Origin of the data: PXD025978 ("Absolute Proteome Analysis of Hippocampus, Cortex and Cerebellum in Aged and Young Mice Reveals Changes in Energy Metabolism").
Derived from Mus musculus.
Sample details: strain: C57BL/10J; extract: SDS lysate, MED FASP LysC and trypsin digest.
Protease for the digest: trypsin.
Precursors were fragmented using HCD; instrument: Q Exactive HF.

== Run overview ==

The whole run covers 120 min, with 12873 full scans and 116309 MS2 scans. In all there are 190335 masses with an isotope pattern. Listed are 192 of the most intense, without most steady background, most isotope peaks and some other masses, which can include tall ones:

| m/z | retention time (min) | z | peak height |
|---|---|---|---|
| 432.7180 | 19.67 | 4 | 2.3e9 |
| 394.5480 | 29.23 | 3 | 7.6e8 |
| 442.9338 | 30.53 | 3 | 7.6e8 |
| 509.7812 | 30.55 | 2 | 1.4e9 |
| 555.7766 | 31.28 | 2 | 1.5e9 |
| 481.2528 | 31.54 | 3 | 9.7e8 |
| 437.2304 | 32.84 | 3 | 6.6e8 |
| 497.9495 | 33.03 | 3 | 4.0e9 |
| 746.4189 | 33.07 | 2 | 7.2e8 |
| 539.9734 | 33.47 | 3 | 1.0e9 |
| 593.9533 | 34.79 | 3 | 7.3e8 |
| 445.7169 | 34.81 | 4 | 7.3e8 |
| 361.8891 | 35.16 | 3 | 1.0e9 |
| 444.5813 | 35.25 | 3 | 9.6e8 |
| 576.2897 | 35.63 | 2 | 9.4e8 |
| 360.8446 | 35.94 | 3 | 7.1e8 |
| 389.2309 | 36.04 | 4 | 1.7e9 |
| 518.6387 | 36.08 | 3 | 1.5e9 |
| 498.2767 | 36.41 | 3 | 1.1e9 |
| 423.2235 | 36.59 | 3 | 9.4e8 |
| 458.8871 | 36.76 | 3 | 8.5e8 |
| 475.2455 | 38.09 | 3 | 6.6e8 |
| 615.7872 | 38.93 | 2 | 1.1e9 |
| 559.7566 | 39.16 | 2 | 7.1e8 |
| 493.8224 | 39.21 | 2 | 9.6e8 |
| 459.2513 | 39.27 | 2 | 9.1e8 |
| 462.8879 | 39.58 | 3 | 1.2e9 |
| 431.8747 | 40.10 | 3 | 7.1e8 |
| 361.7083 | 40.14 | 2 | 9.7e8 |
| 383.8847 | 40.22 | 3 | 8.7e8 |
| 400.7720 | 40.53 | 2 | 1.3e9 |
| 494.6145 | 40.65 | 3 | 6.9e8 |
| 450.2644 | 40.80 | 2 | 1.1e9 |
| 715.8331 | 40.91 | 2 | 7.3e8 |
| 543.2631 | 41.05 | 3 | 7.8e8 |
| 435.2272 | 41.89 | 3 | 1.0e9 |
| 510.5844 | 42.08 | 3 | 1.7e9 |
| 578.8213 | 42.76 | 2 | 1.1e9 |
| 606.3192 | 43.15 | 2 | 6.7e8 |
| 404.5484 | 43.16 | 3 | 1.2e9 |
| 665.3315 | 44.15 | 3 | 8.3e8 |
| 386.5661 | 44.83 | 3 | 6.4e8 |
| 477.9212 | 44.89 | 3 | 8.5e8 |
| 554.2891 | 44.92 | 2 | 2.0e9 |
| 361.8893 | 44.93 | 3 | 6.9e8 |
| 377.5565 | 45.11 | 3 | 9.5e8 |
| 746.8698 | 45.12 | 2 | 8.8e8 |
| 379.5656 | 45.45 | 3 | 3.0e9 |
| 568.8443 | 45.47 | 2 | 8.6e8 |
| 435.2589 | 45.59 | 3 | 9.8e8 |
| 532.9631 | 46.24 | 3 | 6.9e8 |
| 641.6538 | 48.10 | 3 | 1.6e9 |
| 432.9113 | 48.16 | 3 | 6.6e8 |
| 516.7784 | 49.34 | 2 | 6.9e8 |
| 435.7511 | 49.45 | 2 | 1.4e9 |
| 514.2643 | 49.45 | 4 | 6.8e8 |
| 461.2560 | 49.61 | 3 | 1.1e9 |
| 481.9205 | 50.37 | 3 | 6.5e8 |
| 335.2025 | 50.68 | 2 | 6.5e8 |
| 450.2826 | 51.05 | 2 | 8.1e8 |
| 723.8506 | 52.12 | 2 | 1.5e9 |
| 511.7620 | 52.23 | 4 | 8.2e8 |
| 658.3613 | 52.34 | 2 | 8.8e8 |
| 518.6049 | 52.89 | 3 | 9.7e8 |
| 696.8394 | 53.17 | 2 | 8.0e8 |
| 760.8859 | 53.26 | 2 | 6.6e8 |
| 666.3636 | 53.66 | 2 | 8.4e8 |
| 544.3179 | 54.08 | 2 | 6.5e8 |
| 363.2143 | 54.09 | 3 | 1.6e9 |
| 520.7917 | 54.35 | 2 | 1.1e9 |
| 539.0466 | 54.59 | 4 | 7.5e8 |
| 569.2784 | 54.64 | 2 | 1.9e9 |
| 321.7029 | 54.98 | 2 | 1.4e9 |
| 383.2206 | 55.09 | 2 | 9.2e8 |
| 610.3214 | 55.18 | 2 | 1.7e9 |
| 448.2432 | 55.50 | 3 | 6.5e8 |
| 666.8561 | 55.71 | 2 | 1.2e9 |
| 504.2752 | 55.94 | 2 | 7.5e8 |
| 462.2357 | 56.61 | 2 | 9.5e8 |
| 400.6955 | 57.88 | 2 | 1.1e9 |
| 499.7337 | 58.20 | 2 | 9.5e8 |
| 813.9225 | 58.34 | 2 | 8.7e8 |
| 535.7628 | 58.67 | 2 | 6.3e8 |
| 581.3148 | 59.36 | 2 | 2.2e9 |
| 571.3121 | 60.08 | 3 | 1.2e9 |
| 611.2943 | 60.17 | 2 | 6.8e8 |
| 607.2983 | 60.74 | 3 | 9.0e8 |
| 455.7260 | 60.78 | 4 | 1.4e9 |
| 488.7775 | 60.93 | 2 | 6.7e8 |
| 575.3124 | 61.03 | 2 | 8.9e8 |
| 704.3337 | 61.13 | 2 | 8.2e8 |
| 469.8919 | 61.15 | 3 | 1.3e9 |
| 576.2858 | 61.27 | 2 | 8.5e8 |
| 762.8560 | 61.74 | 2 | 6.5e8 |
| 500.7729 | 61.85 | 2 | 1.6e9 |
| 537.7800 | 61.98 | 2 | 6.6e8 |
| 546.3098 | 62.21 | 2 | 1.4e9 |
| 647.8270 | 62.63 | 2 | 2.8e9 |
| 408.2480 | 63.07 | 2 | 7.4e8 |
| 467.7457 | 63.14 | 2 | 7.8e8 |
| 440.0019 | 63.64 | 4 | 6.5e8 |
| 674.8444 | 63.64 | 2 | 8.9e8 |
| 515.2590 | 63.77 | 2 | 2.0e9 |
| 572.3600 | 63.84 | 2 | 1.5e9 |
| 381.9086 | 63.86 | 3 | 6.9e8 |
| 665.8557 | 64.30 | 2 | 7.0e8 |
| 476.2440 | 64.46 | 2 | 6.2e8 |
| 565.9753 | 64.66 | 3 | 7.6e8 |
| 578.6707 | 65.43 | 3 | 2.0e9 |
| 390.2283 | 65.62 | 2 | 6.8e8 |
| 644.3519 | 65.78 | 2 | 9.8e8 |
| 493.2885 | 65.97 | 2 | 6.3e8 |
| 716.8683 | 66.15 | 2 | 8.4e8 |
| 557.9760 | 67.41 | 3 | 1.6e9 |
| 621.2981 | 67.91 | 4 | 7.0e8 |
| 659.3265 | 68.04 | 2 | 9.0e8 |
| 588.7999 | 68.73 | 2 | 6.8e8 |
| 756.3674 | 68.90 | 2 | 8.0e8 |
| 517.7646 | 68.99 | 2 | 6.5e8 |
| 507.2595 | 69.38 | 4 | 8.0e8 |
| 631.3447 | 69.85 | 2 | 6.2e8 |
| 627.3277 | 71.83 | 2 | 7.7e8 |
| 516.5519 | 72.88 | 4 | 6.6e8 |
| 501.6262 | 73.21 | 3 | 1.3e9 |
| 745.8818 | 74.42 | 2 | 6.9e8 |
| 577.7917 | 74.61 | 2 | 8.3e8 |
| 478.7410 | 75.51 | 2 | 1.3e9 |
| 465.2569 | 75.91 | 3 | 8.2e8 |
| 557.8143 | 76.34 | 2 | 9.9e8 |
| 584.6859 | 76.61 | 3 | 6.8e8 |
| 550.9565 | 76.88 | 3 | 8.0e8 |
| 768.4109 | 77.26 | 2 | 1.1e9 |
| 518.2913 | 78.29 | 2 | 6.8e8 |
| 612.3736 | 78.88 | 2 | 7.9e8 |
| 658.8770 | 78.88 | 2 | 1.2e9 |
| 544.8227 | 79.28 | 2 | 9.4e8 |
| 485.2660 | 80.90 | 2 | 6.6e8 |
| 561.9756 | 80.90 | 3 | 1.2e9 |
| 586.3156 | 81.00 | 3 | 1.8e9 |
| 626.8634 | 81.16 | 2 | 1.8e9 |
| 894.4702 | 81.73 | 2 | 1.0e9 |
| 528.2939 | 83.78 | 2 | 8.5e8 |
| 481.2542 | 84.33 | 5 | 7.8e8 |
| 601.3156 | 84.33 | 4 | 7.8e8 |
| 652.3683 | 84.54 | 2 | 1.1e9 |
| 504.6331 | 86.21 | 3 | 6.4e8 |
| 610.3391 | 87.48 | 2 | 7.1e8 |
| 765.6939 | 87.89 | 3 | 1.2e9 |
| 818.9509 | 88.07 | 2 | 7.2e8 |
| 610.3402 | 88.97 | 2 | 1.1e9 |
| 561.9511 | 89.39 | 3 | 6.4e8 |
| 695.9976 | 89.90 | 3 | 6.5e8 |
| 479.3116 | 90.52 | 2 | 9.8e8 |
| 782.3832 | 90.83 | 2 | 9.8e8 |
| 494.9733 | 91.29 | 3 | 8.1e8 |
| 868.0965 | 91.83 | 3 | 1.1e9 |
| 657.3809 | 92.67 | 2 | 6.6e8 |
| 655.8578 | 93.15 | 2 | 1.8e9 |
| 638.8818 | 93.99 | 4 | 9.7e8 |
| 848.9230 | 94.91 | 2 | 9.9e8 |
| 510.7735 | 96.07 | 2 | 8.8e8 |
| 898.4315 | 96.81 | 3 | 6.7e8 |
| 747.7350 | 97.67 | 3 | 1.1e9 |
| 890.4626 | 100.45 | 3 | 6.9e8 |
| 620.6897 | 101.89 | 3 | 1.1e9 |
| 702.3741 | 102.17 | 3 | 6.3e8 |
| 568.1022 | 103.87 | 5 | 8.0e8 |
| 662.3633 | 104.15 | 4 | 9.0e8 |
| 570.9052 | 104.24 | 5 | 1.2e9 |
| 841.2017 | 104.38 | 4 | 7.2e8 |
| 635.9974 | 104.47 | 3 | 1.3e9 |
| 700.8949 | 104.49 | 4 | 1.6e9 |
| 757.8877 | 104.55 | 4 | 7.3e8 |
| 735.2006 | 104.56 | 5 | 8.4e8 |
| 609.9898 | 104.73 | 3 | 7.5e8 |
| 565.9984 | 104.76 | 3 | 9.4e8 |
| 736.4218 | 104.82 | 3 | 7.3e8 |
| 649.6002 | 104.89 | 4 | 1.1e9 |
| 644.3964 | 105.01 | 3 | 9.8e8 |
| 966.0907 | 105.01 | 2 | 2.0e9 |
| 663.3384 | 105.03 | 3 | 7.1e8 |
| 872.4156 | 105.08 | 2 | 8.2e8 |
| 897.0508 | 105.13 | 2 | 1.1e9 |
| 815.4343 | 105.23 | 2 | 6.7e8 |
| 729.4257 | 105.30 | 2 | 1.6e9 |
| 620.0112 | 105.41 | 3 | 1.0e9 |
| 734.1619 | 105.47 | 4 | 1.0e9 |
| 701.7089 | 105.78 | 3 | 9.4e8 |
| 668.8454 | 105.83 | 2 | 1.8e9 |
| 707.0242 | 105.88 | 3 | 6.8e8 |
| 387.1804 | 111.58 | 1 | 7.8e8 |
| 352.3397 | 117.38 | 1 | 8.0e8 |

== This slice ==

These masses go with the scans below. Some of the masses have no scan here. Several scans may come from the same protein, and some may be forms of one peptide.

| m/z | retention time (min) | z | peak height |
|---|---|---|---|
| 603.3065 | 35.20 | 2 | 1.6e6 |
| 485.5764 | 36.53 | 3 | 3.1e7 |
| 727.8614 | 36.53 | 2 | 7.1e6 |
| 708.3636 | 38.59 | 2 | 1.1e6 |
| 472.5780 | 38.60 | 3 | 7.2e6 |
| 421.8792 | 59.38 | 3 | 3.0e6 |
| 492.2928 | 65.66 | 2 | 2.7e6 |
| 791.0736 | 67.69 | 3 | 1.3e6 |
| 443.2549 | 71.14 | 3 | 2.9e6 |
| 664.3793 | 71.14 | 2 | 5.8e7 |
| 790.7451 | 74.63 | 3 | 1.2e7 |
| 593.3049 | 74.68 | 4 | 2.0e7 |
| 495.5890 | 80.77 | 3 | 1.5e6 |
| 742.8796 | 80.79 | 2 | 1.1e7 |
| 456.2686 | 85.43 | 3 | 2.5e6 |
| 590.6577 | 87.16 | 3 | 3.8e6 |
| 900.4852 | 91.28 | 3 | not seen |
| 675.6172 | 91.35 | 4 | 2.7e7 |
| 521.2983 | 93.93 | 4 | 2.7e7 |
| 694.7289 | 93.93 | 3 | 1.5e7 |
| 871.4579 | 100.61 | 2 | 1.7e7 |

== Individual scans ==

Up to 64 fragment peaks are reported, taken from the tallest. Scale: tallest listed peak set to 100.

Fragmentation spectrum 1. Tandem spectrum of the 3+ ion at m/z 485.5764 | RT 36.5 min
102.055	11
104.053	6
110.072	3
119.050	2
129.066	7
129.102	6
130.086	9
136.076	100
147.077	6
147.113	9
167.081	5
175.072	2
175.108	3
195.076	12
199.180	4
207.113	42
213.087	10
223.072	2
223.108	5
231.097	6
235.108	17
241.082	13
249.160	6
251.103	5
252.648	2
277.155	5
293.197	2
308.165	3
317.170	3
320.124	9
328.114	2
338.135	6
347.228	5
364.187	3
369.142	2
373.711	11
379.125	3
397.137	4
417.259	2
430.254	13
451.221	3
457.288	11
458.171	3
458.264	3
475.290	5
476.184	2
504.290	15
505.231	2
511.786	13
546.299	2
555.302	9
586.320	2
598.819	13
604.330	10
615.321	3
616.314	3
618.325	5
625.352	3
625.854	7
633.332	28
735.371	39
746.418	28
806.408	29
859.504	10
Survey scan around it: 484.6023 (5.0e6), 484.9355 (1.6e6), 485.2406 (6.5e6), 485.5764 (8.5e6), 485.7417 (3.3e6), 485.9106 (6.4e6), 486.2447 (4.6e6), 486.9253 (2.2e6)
Fragment matches: 147.113 is y1 +K | 417.259 is y3 +NR | 504.290 is y4 +S | 252.648 is y4^2 | 633.332 is y5 +E | 317.170 is y5^2 | 746.418 is y6 +L | 373.711 is y6^2 | 859.504 is y7 +L | 430.254 is y7^2 | 511.786 is y8^2 +Y | 555.302 is y9^2 +S | 598.819 is y10^2 +S | 129.102 is y1-18 | 130.086 is y1-17 | 615.321 is y5-18 | 308.165 is y5-18^2 | 546.299 is y9-18^2 | 241.082 is b2-18 | 328.114 is b3-18 | 102.055 is a1 | 231.097 is a2 | 147.077 is SS-28 internal | 175.072 is SS internal | 223.108 is SY-28 internal | 249.160 is YL-28 internal | 251.103 is SY internal | 277.155 is YL internal | 320.124 is SSY-18 internal | 338.135 is SSY internal | 364.187 is SYL internal | 451.221 is SSYL internal | 136.076 is immonium Y
ID: EESSYLLESNRK (high)
Source protein: Protein RUFY3 (Rufy3, Q9D394)

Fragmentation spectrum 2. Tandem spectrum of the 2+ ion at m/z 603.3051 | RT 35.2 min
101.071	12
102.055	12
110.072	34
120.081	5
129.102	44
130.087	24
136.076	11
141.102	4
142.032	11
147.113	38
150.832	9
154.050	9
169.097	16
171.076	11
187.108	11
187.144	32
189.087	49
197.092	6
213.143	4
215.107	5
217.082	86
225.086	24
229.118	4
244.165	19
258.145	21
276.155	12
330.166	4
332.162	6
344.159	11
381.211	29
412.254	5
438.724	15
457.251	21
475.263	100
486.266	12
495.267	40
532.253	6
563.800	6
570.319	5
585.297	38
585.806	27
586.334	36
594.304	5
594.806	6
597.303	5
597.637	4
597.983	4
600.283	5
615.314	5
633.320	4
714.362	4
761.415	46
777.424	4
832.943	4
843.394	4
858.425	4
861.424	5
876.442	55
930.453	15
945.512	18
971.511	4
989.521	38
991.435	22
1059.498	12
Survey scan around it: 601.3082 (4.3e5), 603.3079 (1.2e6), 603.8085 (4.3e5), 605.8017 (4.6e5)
Fragment matches: 147.113 is y1 +K | 276.155 is y2 +E | 761.415 is y6 | 381.211 is y6^2 | 876.442 is y7 +N(deam) | 438.724 is y7^2 | 989.521 is y8 +L | 495.267 is y8^2 | 217.082 is b2 +SE | 330.166 is b3 +L | 930.453 is b8 | 1059.498 is b9 +E | 129.102 is y1-18 | 130.087 is y1-17 | 258.145 is y2-18 | 858.425 is y7-18 | 971.511 is y8-18 | 486.266 is y8-18^2 | 189.087 is a2 | 594.304 is prec-18^2 | 229.118 is LN(deam) internal | 102.055 is immonium E | 594.806 is prec-18^2+i
ID: SELN(deam)SRLEEK (high)
Source protein: Protein RUFY3 (Rufy3, Q9D394)

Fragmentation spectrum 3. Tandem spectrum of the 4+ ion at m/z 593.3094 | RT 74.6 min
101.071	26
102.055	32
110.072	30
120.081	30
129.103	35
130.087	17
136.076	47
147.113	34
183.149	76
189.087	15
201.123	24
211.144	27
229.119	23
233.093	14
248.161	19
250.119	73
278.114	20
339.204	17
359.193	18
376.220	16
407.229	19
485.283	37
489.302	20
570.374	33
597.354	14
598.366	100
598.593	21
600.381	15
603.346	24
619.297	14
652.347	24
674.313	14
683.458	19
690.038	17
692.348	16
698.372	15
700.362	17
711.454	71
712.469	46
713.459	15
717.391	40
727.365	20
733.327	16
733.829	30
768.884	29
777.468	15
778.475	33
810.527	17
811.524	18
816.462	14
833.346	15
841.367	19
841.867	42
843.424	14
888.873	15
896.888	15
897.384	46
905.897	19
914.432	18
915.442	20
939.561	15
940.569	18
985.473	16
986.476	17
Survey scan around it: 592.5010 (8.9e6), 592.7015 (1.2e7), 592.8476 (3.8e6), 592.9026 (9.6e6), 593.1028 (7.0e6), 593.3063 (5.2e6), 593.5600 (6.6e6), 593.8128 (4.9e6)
Fragment matches: 147.113 is y1 +K | 248.161 is y2 +T | 376.220 is y3 +Q | 489.302 is y4 +L | 603.346 is y5 +N | 717.391 is y6 +N | 359.193 is y6^2 | 816.462 is y7 +V | 698.372 is y18^3 | 278.114 is b2 +NY | 727.365 is b12^2 | 129.103 is y1-18 | 130.087 is y1-17 | 700.362 is y6-17 | 768.884 is b13-18^2 | 250.119 is a2 | 101.071 is immonium Q | 102.055 is immonium E | 110.072 is immonium H | 136.076 is immonium Y
ID: NYVEELNRHLNATVNNLQTK (fairly high)
Source protein: Protein RUFY3 (Rufy3, Q9D394)
Further peaks fit a co-eluting peptide: RTVAGIIVEPIQSEGGDNHASDDFFRK (5+), giving 485.283 is b5 | 597.354 is y4 | 598.366 is b6 | 711.454 is b7 | 914.432 is y7 | 939.561 is b9 | 985.473 is y8

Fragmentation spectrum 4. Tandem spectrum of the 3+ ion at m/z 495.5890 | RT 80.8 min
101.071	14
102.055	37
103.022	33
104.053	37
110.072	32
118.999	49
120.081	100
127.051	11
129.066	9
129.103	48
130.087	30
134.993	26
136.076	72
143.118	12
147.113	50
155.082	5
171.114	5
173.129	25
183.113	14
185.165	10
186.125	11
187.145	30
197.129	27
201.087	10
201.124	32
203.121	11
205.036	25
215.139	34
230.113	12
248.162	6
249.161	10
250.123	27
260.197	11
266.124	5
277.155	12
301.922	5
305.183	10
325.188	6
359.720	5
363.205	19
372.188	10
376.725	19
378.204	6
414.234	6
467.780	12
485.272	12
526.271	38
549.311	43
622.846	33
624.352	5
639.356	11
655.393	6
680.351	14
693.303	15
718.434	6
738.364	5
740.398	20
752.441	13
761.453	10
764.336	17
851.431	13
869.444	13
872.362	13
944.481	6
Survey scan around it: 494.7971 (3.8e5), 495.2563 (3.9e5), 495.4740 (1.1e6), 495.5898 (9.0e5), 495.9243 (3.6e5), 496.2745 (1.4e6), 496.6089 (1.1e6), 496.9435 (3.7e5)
Fragment matches: 147.113 is y1 +K | 250.123 is y2 +C | 363.205 is y3 +L | 526.271 is y4 +Y | 639.356 is y5 +I | 740.398 is y6 +T | 869.444 is y7 +E | 215.139 is b2 +IT | 414.234 is b4 +QA | 485.272 is b5 +A | 129.103 is y1-18 | 130.087 is y1-17 | 851.431 is y7-18 | 197.129 is b2-18 | 325.188 is b3-18 | 187.145 is a2 | 372.188 is TQAA internal | 378.204 is TIY internal | 101.071 is immonium Q | 102.055 is immonium E | 104.053 is immonium M | 136.076 is immonium Y
ID: ITQAAMETIYLCK (high)
Source protein: Protein RUFY3 (Rufy3, Q9D394)

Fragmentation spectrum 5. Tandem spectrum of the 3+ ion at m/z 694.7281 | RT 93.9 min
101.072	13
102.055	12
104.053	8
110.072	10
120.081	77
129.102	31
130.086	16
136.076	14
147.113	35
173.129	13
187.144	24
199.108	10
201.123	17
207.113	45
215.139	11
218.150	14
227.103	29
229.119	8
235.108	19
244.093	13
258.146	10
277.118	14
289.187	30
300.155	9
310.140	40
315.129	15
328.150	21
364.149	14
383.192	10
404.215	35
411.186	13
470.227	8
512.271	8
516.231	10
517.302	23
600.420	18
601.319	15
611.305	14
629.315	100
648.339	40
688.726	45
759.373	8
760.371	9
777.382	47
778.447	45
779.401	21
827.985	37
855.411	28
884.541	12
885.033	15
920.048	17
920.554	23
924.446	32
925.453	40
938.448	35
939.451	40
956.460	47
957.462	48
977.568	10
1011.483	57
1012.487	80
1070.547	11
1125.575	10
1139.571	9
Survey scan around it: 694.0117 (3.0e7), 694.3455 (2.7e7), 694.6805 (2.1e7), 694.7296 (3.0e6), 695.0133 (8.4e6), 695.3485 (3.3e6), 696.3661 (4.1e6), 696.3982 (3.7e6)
Fragment matches: 147.113 is y1 +K | 600.420 is y5 | 778.447 is y13^2 | 827.985 is y14^2 +V | 884.541 is y15^2 +L | 920.048 is y16^2 +A | 977.568 is y17^2 +D | 244.093 is b2 +QD | 315.129 is b3 +A | 129.102 is y1-18 | 130.086 is y1-17 | 411.186 is b4-17 | 101.072 is a1 | 688.726 is prec-18^3 | 920.554 is y16^2+i
ID: QDALVSLRQQLDDLRALK (fairly high)
Source protein: Protein RUFY3 (Rufy3, Q9D394)
Further peaks fit a co-eluting peptide: KEEEIPETISFEMLDAAK (3+), giving 218.150 is y2 | 258.146 is b2 | 289.187 is y3 | 404.215 is y4 | 516.231 is b4 | 517.302 is y5 | 629.315 is b5 | 648.339 is y6 | 777.382 is y7 | 855.411 is b7 | 924.446 is y8 | 956.460 is b8 | 1011.483 is y9

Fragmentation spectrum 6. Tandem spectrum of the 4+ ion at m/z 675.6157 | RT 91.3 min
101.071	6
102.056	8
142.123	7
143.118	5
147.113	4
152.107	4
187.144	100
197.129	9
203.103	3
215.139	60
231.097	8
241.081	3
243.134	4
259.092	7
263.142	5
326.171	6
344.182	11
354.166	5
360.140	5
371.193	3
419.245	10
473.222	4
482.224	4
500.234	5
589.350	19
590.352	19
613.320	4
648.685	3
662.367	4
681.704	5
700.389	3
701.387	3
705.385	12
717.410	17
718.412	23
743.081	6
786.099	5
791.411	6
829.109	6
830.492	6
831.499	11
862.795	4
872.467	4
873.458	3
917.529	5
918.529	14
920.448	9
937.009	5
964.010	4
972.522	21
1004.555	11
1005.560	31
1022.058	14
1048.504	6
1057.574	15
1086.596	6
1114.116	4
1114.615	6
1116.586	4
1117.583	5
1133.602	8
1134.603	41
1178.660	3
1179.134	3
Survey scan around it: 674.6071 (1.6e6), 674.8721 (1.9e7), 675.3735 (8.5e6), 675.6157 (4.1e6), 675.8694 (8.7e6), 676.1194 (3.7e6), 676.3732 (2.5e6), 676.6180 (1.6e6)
Fragment matches: 147.113 is y1 +K | 662.367 is y5 | 791.411 is y6 +E | 920.448 is y7 +E | 1048.504 is y8 +Q | 937.009 is y15^2 | 972.522 is y16^2 +A | 648.685 is y16^3 | 1022.058 is y17^2 +V | 681.704 is y17^3 | 1057.574 is y18^2 +A | 705.385 is y18^3 | 1114.116 is y19^2 +L | 743.081 is y19^3 | 786.099 is y20^3 +E | 829.109 is y21^3 +E | 862.795 is y22^3 +T | 215.139 is b2 +LT | 344.182 is b3 +E | 473.222 is b4 +E | 964.010 is y16-17^2 | 197.129 is b2-18 | 326.171 is b3-18 | 187.144 is a2 | 203.103 is TE-28 internal | 231.097 is TE internal | 241.081 is EE-18 internal | 243.134 is EL internal | 259.092 is EE internal | 360.140 is TEE internal | 371.193 is LQE internal | 500.234 is LQEE internal | 101.071 is immonium Q | 102.056 is immonium E | 1114.615 is y19^2+i
ID: LTEELAVANNRIITLQEEMERVK (high)
Source protein: Protein RUFY3 (Rufy3, Q9D394)
Further peaks fit a co-eluting peptide: TLESSIQGLRIM (2+), giving 263.142 is y2 | 419.245 is y3 | 589.350 is y5 | 717.410 is y6 | 830.492 is y7 | 917.529 is y8 | 1004.555 is y9 | 1133.602 is y10

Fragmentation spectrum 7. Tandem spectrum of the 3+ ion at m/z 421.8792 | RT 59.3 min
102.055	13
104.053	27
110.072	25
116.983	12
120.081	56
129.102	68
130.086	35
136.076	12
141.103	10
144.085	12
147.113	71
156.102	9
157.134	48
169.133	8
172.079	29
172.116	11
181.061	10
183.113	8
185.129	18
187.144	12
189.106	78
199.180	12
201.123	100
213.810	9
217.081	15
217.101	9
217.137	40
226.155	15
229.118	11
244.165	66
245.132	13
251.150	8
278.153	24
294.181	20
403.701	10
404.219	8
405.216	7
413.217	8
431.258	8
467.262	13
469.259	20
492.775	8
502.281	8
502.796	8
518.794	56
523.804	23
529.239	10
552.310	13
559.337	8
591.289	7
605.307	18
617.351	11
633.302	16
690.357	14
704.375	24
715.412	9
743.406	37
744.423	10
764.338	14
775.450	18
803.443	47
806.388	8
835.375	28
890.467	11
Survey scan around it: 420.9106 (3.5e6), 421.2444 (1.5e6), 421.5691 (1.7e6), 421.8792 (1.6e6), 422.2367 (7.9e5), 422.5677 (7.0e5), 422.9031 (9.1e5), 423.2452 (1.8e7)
Fragment matches: 147.113 is y1 +K | 413.217 is y3 +HE | 633.302 is y5 +GY | 764.338 is y6 +M | 835.375 is y7 +A | 185.129 is b2 +AL | 129.102 is y1-18 | 130.086 is y1-17 | 157.134 is a2 | 102.055 is immonium E | 104.053 is immonium M | 110.072 is immonium H | 136.076 is immonium Y
ID: ALMLAMGYHEK (high)
Source protein: NEDD8 ultimate buster 1 (Nub1, P54729)

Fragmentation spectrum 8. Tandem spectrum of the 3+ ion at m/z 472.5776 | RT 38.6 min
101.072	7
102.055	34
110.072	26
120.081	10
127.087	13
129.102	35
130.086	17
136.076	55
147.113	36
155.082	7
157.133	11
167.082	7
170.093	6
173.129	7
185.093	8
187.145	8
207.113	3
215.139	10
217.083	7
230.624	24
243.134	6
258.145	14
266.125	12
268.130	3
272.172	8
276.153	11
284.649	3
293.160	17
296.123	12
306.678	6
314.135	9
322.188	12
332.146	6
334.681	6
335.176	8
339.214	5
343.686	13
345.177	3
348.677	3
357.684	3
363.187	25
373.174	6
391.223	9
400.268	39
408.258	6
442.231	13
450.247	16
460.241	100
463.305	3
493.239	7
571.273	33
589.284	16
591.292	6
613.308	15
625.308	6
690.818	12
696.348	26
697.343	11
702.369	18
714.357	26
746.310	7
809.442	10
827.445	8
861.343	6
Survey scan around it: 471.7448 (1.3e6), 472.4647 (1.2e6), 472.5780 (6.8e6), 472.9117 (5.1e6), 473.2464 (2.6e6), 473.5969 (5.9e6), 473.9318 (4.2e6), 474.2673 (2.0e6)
Fragment matches: 147.113 is y1 +K | 276.153 is y2 +E | 363.187 is y3 +S | 460.241 is y4 +P | 230.624 is y4^2 | 589.284 is y5 +E | 702.369 is y6 +L | 322.188 is b3 +ALH | 450.247 is b4 +Q | 613.308 is b5 +Y | 714.357 is b6 +T | 357.684 is b6^2 | 827.445 is b7 +L | 129.102 is y1-18 | 130.086 is y1-17 | 258.145 is y2-18 | 345.177 is y3-18 | 442.231 is y4-18 | 571.273 is y5-18 | 696.348 is b6-18 | 348.677 is b6-18^2 | 809.442 is b7-18 | 157.133 is a2 | 167.082 is PS-18 internal | 185.093 is PS internal | 187.145 is TL-28 internal | 215.139 is TL internal | 217.083 is SE internal | 243.134 is LE internal | 266.125 is HQ internal | 296.123 is EPS-18 internal | 314.135 is EPS internal | 101.072 is immonium Q | 102.055 is immonium E | 110.072 is immonium H | 136.076 is immonium Y
ID: ALHQYTLEPSEK (high)
Source protein: Coatomer subunit gamma-2 (Copg2, Q9QXK3)

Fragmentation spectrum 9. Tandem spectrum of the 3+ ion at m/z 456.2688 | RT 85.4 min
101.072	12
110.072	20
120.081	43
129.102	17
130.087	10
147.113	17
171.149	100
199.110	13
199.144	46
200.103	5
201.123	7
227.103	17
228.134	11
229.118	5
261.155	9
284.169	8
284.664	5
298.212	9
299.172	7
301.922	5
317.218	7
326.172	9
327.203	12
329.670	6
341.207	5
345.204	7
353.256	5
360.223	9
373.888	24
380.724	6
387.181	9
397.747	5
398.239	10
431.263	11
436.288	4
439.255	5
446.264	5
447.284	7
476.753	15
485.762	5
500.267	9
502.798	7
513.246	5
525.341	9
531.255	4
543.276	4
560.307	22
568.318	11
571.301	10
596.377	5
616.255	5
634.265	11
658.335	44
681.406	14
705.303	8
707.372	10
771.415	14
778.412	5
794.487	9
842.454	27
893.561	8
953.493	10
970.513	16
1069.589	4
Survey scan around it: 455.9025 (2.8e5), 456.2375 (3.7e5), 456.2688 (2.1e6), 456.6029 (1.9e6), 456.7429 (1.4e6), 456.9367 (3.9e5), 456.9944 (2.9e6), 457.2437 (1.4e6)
Fragment matches: 147.113 is y1 +K | 284.169 is y2 +H | 387.181 is y3 +C | 500.267 is y4 +L | 571.301 is y5 +A | 658.335 is y6 +S | 329.670 is y6^2 | 771.415 is y7 +I | 842.454 is y8 +A | 970.513 is y9 +Q | 485.762 is y9^2 | 1069.589 is y10 +V | 199.144 is b2 +VV | 298.212 is b3 +V | 525.341 is b5 +VQ | 596.377 is b6 +A | 129.102 is y1-18 | 130.087 is y1-17 | 953.493 is y9-17 | 476.753 is y9-18^2 | 171.149 is a2 | 200.103 is QA internal | 201.123 is IS internal | 228.134 is VQ internal | 299.172 is VQA internal | 327.203 is VVQ internal | 398.239 is VVQA internal | 101.072 is immonium Q | 110.072 is immonium H
ID: VVVVQAISALCHK (high)
Source protein: Coatomer subunit gamma-2 (Copg2, Q9QXK3)
Further peaks fit a co-eluting peptide: KWDTCAPEVILHAVGGK (4+), giving 261.155 is y3 | 360.223 is y4 | 431.263 is y5 | 531.255 is b4 | 568.318 is y6 | 634.265 is b5 | 681.406 is y7 | 705.303 is b6 | 794.487 is y8 | 893.561 is y9

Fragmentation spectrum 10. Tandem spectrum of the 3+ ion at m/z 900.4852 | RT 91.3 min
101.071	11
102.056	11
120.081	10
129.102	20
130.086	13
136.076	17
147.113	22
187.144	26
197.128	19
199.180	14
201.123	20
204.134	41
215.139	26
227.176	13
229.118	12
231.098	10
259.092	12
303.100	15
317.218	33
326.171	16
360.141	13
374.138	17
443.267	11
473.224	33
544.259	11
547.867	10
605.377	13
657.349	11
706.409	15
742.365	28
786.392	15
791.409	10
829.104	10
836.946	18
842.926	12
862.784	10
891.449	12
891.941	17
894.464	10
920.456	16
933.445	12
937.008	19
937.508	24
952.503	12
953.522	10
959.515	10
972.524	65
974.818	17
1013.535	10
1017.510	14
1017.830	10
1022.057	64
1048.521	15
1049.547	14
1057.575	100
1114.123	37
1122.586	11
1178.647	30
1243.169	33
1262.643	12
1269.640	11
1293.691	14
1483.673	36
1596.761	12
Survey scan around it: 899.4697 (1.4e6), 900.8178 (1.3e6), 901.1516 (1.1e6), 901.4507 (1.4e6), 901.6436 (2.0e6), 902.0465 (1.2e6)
Same neutral mass as scan 6, in a different charge state and at about the same time. Shared peaks include scan 6's y6, y7, y8, y15^2, y16^2, y17^2, y18^2 and y19^2.
Fragment matches: 147.113 is y1 +K | 791.409 is y6 | 920.456 is y7 +E | 1048.521 is y8 +Q | 1262.643 is y10 +TL | 937.008 is y15^2 | 972.524 is y16^2 +A | 1022.057 is y17^2 +V | 1057.575 is y18^2 +A | 1114.123 is y19^2 +L | 1178.647 is y20^2 +E | 1243.169 is y21^2 +E | 1293.691 is y22^2 +T | 215.139 is b2 +LT | 473.224 is b4 +EE | 657.349 is b6 +LA | 129.102 is y1-18 | 130.086 is y1-17 | 1013.535 is y17-17^2 | 197.128 is b2-18 | 326.171 is b3-18 | 187.144 is a2 | 199.180 is II-28 internal | 227.176 is II internal | 231.098 is TE internal | 259.092 is EE internal | 360.141 is TEE internal | 101.071 is immonium Q | 102.056 is immonium E | 937.508 is y15^2+i
ID: LTEELAVANNRIITLQEEMERVK (high)
Source protein: Protein RUFY3 (Rufy3, Q9D394)

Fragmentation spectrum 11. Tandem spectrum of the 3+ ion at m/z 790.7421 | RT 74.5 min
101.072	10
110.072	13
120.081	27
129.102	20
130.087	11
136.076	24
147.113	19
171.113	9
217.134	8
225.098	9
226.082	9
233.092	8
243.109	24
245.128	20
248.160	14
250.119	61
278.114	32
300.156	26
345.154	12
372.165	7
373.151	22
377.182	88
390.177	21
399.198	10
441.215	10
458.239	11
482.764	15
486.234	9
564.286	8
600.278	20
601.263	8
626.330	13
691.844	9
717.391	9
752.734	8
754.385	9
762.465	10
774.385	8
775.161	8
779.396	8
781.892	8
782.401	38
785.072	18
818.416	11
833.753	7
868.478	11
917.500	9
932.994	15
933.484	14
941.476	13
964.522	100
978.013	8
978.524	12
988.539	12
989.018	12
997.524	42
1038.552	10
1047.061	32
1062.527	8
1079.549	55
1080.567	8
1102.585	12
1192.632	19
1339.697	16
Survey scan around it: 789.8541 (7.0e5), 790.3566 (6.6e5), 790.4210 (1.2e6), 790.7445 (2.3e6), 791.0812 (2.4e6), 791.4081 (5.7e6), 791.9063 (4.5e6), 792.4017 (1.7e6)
The same neutral mass as scan 3, at another charge and at about the same time. Shared peaks include that scan's b2, y1, y2 and y6.
Fragment matches: 147.113 is y1 +K | 248.160 is y2 +T | 717.391 is y6 | 917.500 is y8 +TV | 988.539 is y9 +A | 1102.585 is y10 +N | 868.478 is y15^2 | 932.994 is y16^2 +E | 997.524 is y17^2 +E | 1047.061 is y18^2 +V | 752.734 is y19^3 +Y | 278.114 is b2 +NY | 377.182 is b3 +V | 691.844 is b11^2 | 941.476 is b16^2 | 129.102 is y1-18 | 130.087 is y1-17 | 1038.552 is y18-17^2 | 818.416 is b14-18^2 | 250.119 is a2 | 785.072 is prec-17^3 | 101.072 is immonium Q | 110.072 is immonium H | 136.076 is immonium Y
ID: NYVEELNRHLNATVNNLQTK (high)
Source protein: Protein RUFY3 (Rufy3, Q9D394)
Further peaks fit a co-eluting peptide: QNFIDPLQNLHDK (2+), giving 243.109 is b2 | 390.177 is b3 | 399.198 is y3 | 626.330 is y5 | 754.385 is y6 | 964.522 is y8 | 1079.549 is y9 | 1192.632 is y10 | 1339.697 is y11

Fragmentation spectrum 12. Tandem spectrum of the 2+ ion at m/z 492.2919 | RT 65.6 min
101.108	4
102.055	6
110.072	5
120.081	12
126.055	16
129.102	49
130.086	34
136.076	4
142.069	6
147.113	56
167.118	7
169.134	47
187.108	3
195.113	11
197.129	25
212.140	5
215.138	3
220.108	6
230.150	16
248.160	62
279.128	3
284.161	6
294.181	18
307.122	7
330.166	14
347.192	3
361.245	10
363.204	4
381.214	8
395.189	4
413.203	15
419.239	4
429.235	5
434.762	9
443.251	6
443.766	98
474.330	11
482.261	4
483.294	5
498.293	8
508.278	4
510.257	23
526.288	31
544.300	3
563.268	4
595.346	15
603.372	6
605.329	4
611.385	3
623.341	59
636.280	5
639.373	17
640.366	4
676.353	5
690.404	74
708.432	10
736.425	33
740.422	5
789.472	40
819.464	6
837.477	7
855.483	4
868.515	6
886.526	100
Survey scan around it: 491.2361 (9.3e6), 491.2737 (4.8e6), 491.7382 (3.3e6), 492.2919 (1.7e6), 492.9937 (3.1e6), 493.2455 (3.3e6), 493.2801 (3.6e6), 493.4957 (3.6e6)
Fragment matches: 147.113 is y1 +K | 248.160 is y2 +T | 361.245 is y3 +L | 474.330 is y4 +I | 611.385 is y5 +H | 510.257 is b4 | 623.341 is b5 +I | 736.425 is b6 +L | 837.477 is b7 +T | 419.239 is b7^2 | 129.102 is y1-18 | 130.086 is y1-17 | 230.150 is y2-18 | 605.329 is b5-18 | 819.464 is b7-18 | 482.261 is a4 | 595.346 is a5 | 708.432 is a6 | 483.294 is prec-18^2 | 101.108 is immonium K | 110.072 is immonium H
ID: RCLHILTK (fairly high)
Source protein: Coatomer subunit gamma-2 (Copg2, Q9QXK3)

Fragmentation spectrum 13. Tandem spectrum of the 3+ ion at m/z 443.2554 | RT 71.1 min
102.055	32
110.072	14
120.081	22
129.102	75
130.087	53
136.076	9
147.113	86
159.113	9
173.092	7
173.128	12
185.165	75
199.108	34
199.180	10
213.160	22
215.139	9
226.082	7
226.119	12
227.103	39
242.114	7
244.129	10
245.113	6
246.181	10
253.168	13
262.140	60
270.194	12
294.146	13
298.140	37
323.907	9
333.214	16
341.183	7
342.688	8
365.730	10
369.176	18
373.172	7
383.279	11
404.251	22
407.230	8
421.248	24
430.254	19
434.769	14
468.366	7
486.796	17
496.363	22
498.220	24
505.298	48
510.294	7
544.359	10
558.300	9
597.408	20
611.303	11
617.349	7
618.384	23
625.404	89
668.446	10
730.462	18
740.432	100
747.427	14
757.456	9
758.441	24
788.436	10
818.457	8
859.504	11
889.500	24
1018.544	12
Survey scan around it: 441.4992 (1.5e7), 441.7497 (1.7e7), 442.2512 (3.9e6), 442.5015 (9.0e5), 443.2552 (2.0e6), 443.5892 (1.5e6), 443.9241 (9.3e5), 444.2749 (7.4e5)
Fragment matches: 147.113 is y1 +K | 246.181 is y2 +V | 333.214 is y3 +S | 404.251 is y4 +A | 505.298 is y5 +T | 618.384 is y6 +I | 747.427 is y7 +E | 818.457 is y8 +A | 889.500 is y9 +A | 1018.544 is y10 +E | 558.300 is y11^2 +P | 213.160 is b2 +LV | 510.294 is b5 +PEA | 129.102 is y1-18 | 130.087 is y1-17 | 421.248 is b4-18 | 185.165 is a2 | 298.140 is PEA internal | 369.176 is PEAA internal | 498.220 is PEAAE internal | 611.303 is PEAAEI internal | 102.055 is immonium E
ID: LVPEAAEITASVK (high)
Source protein: Protein RUFY3 (Rufy3, Q9D394)

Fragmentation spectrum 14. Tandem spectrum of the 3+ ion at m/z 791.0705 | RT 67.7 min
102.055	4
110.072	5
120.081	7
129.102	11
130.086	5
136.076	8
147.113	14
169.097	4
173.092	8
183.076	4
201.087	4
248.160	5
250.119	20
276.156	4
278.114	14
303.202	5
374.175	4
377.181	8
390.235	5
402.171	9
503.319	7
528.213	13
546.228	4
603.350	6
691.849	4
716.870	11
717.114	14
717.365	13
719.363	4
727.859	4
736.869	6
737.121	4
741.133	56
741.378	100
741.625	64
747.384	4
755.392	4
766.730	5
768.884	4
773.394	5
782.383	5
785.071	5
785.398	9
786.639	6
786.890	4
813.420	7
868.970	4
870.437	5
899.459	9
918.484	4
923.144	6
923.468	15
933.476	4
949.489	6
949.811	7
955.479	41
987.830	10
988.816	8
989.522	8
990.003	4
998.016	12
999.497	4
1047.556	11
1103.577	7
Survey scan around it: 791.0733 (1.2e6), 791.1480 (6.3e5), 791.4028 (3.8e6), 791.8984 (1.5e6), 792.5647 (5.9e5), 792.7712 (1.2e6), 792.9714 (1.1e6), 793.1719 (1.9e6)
Relative to scan 3, the neutral mass is about 0.98 Da heavier. Recurring here: scan 3's b2, y1, y2 and y5.
Fragment matches: 147.113 is y1 +K | 248.160 is y2 +T | 603.350 is y5 +NLQ | 918.484 is y8 +TVN(deam) | 989.522 is y9 +A | 1103.577 is y10 +N | 868.970 is y15^2 | 998.016 is y17^2 +EE | 1047.556 is y18^2 +V | 278.114 is b2 +NY | 377.181 is b3 +V | 691.849 is b11^2 | 129.102 is y1-18 | 130.086 is y1-17 | 768.884 is b13-18^2 | 990.003 is b17-17^2 | 250.119 is a2 | 785.071 is prec-18^3 | 785.398 is prec-17^3 | 102.055 is immonium E | 110.072 is immonium H | 136.076 is immonium Y
ID: NYVEELNRHLNATVN(deam)NLQTK (medium) or NYVEELNRHLNATVNN(deam)LQTK (very low)
Source protein: Protein RUFY3 (Rufy3, Q9D394)

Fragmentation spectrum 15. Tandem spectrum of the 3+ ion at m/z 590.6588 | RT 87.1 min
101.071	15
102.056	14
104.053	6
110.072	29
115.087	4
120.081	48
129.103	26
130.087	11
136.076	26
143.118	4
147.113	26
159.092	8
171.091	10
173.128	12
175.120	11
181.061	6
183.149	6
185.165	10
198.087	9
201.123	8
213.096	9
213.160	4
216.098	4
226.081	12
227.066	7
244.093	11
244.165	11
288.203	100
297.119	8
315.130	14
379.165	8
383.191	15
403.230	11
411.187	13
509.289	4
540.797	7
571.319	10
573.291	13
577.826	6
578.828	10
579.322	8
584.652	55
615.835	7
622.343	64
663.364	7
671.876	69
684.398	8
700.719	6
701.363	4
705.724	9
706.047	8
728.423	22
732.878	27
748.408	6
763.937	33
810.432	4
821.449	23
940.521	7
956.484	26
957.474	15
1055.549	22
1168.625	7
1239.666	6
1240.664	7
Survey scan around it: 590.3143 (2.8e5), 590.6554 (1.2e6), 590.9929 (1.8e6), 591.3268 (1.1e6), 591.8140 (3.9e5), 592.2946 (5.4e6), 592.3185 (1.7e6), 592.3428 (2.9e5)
Compared with scan 5, this peptide measures about 312.21 Da lighter. Shared peaks include scan 5's b2 and b3. Shifted by that mass, divided by the ion's charge: scan 5's y13^2 to 622.343 (y10^2 here), y14^2 to 671.876 (y11^2 here), y15^2 to 728.423 (y12^2 here), y16^2 to 763.937 (y13^2 here), y17^2 to 821.449 (y14^2 here).
Fragment matches: 175.120 is y1 +R | 288.203 is y2 +L | 403.230 is y3 +D | 578.828 is y9^2 | 622.343 is y10^2 +S | 671.876 is y11^2 +V | 728.423 is y12^2 +L | 763.937 is y13^2 +A | 821.449 is y14^2 +D | 244.093 is b2 +QD | 315.130 is b3 +A | 663.364 is y11-17^2 | 226.081 is b2-18 | 227.066 is b2-17 | 297.119 is b3-18 | 411.187 is b4-17 | 732.878 is b13-18^2 | 101.071 is a1 | 216.098 is a2 | 584.652 is prec-18^3 | 173.128 is SL-28 internal | 185.165 is LV-28 internal | 201.123 is SL internal | 213.160 is LV internal
ID: QDALVSLRQQLDDLR (high)
Source protein: Protein RUFY3 (Rufy3, Q9D394)

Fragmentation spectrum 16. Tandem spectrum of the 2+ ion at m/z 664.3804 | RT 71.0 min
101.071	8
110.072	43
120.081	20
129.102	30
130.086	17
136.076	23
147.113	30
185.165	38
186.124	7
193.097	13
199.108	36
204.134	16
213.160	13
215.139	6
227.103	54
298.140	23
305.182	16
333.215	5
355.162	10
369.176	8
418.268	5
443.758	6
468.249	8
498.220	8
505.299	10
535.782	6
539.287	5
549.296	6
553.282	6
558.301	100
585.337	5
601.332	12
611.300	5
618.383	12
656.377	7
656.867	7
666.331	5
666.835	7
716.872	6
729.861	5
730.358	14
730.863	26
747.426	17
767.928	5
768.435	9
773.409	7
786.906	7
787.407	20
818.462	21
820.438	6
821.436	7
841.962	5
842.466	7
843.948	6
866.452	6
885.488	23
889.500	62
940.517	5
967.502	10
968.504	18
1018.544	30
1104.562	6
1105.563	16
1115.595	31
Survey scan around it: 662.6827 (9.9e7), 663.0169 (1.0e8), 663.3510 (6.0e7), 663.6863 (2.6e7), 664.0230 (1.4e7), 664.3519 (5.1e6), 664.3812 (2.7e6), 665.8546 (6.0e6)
Same neutral mass as scan 13, in a different charge state and at about the same time. Shared peaks include scan 13's y3, y5, y6, y7, y8, y9, y10 and y11^2.
Fragment matches: 147.113 is y1 +K | 333.215 is y3 +SV | 505.299 is y5 +TA | 618.383 is y6 +I | 747.426 is y7 +E | 818.462 is y8 +A | 889.500 is y9 +A | 1018.544 is y10 +E | 1115.595 is y11 +P | 558.301 is y11^2 | 213.160 is b2 +LV | 129.102 is y1-18 | 130.086 is y1-17 | 549.296 is y11-18^2 | 185.165 is a2 | 298.140 is PEA internal | 369.176 is PEAA internal | 498.220 is PEAAE internal | 611.300 is PEAAEI internal
ID: LVPEAAEITASVK (high)
Source protein: Protein RUFY3 (Rufy3, Q9D394)

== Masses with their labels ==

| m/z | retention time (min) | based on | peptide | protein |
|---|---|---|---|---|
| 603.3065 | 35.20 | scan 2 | SELN(deam)SRLEEK | Rufy3 |
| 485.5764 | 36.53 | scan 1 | EESSYLLESNRK | Rufy3 |
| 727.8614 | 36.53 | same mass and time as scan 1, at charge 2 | EESSYLLESNRK | Rufy3 |
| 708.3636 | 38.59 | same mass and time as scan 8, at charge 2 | ALHQYTLEPSEK | Copg2 |
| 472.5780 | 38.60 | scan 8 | ALHQYTLEPSEK | Copg2 |
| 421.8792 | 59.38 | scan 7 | ALMLAMGYHEK | Nub1 |
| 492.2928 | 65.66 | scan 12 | RCLHILTK | Copg2 |
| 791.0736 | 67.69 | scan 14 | NYVEELNRHLNATVN(deam)NLQTK (site uncertain) | Rufy3 |
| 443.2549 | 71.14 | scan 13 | LVPEAAEITASVK | Rufy3 |
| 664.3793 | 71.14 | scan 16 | LVPEAAEITASVK | Rufy3 |
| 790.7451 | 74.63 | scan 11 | NYVEELNRHLNATVNNLQTK | Rufy3 |
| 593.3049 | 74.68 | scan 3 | NYVEELNRHLNATVNNLQTK | Rufy3 |
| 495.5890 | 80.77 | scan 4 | ITQAAMETIYLCK | Rufy3 |
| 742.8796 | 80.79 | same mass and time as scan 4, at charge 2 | ITQAAMETIYLCK | Rufy3 |
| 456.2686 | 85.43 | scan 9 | VVVVQAISALCHK | Copg2 |
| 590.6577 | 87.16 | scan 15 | QDALVSLRQQLDDLR | Rufy3 |
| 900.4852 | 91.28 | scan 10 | LTEELAVANNRIITLQEEMERVK | Rufy3 |
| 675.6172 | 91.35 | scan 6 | LTEELAVANNRIITLQEEMERVK | Rufy3 |
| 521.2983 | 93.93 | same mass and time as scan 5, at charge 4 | QDALVSLRQQLDDLRALK | Rufy3 |
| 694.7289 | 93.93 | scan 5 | QDALVSLRQQLDDLRALK | Rufy3 |
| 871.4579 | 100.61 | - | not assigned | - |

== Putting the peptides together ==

- Scans 1, 2, 3, 4, 5, 6, 10, 11, 13, 14, 15 and 16: 8 peptides of Protein RUFY3 (Rufy3, Q9D394). These scans cover residues 18-30, 139-151, 265-284, 295-329, 388-405 and 423-432 of its 469 residues.
- Scans 8, 9 and 12: 3 peptides of Coatomer subunit gamma-2 (Copg2, Q9QXK3). These scans cover residues 43-50, 377-389 and 561-572 of its 871 residues.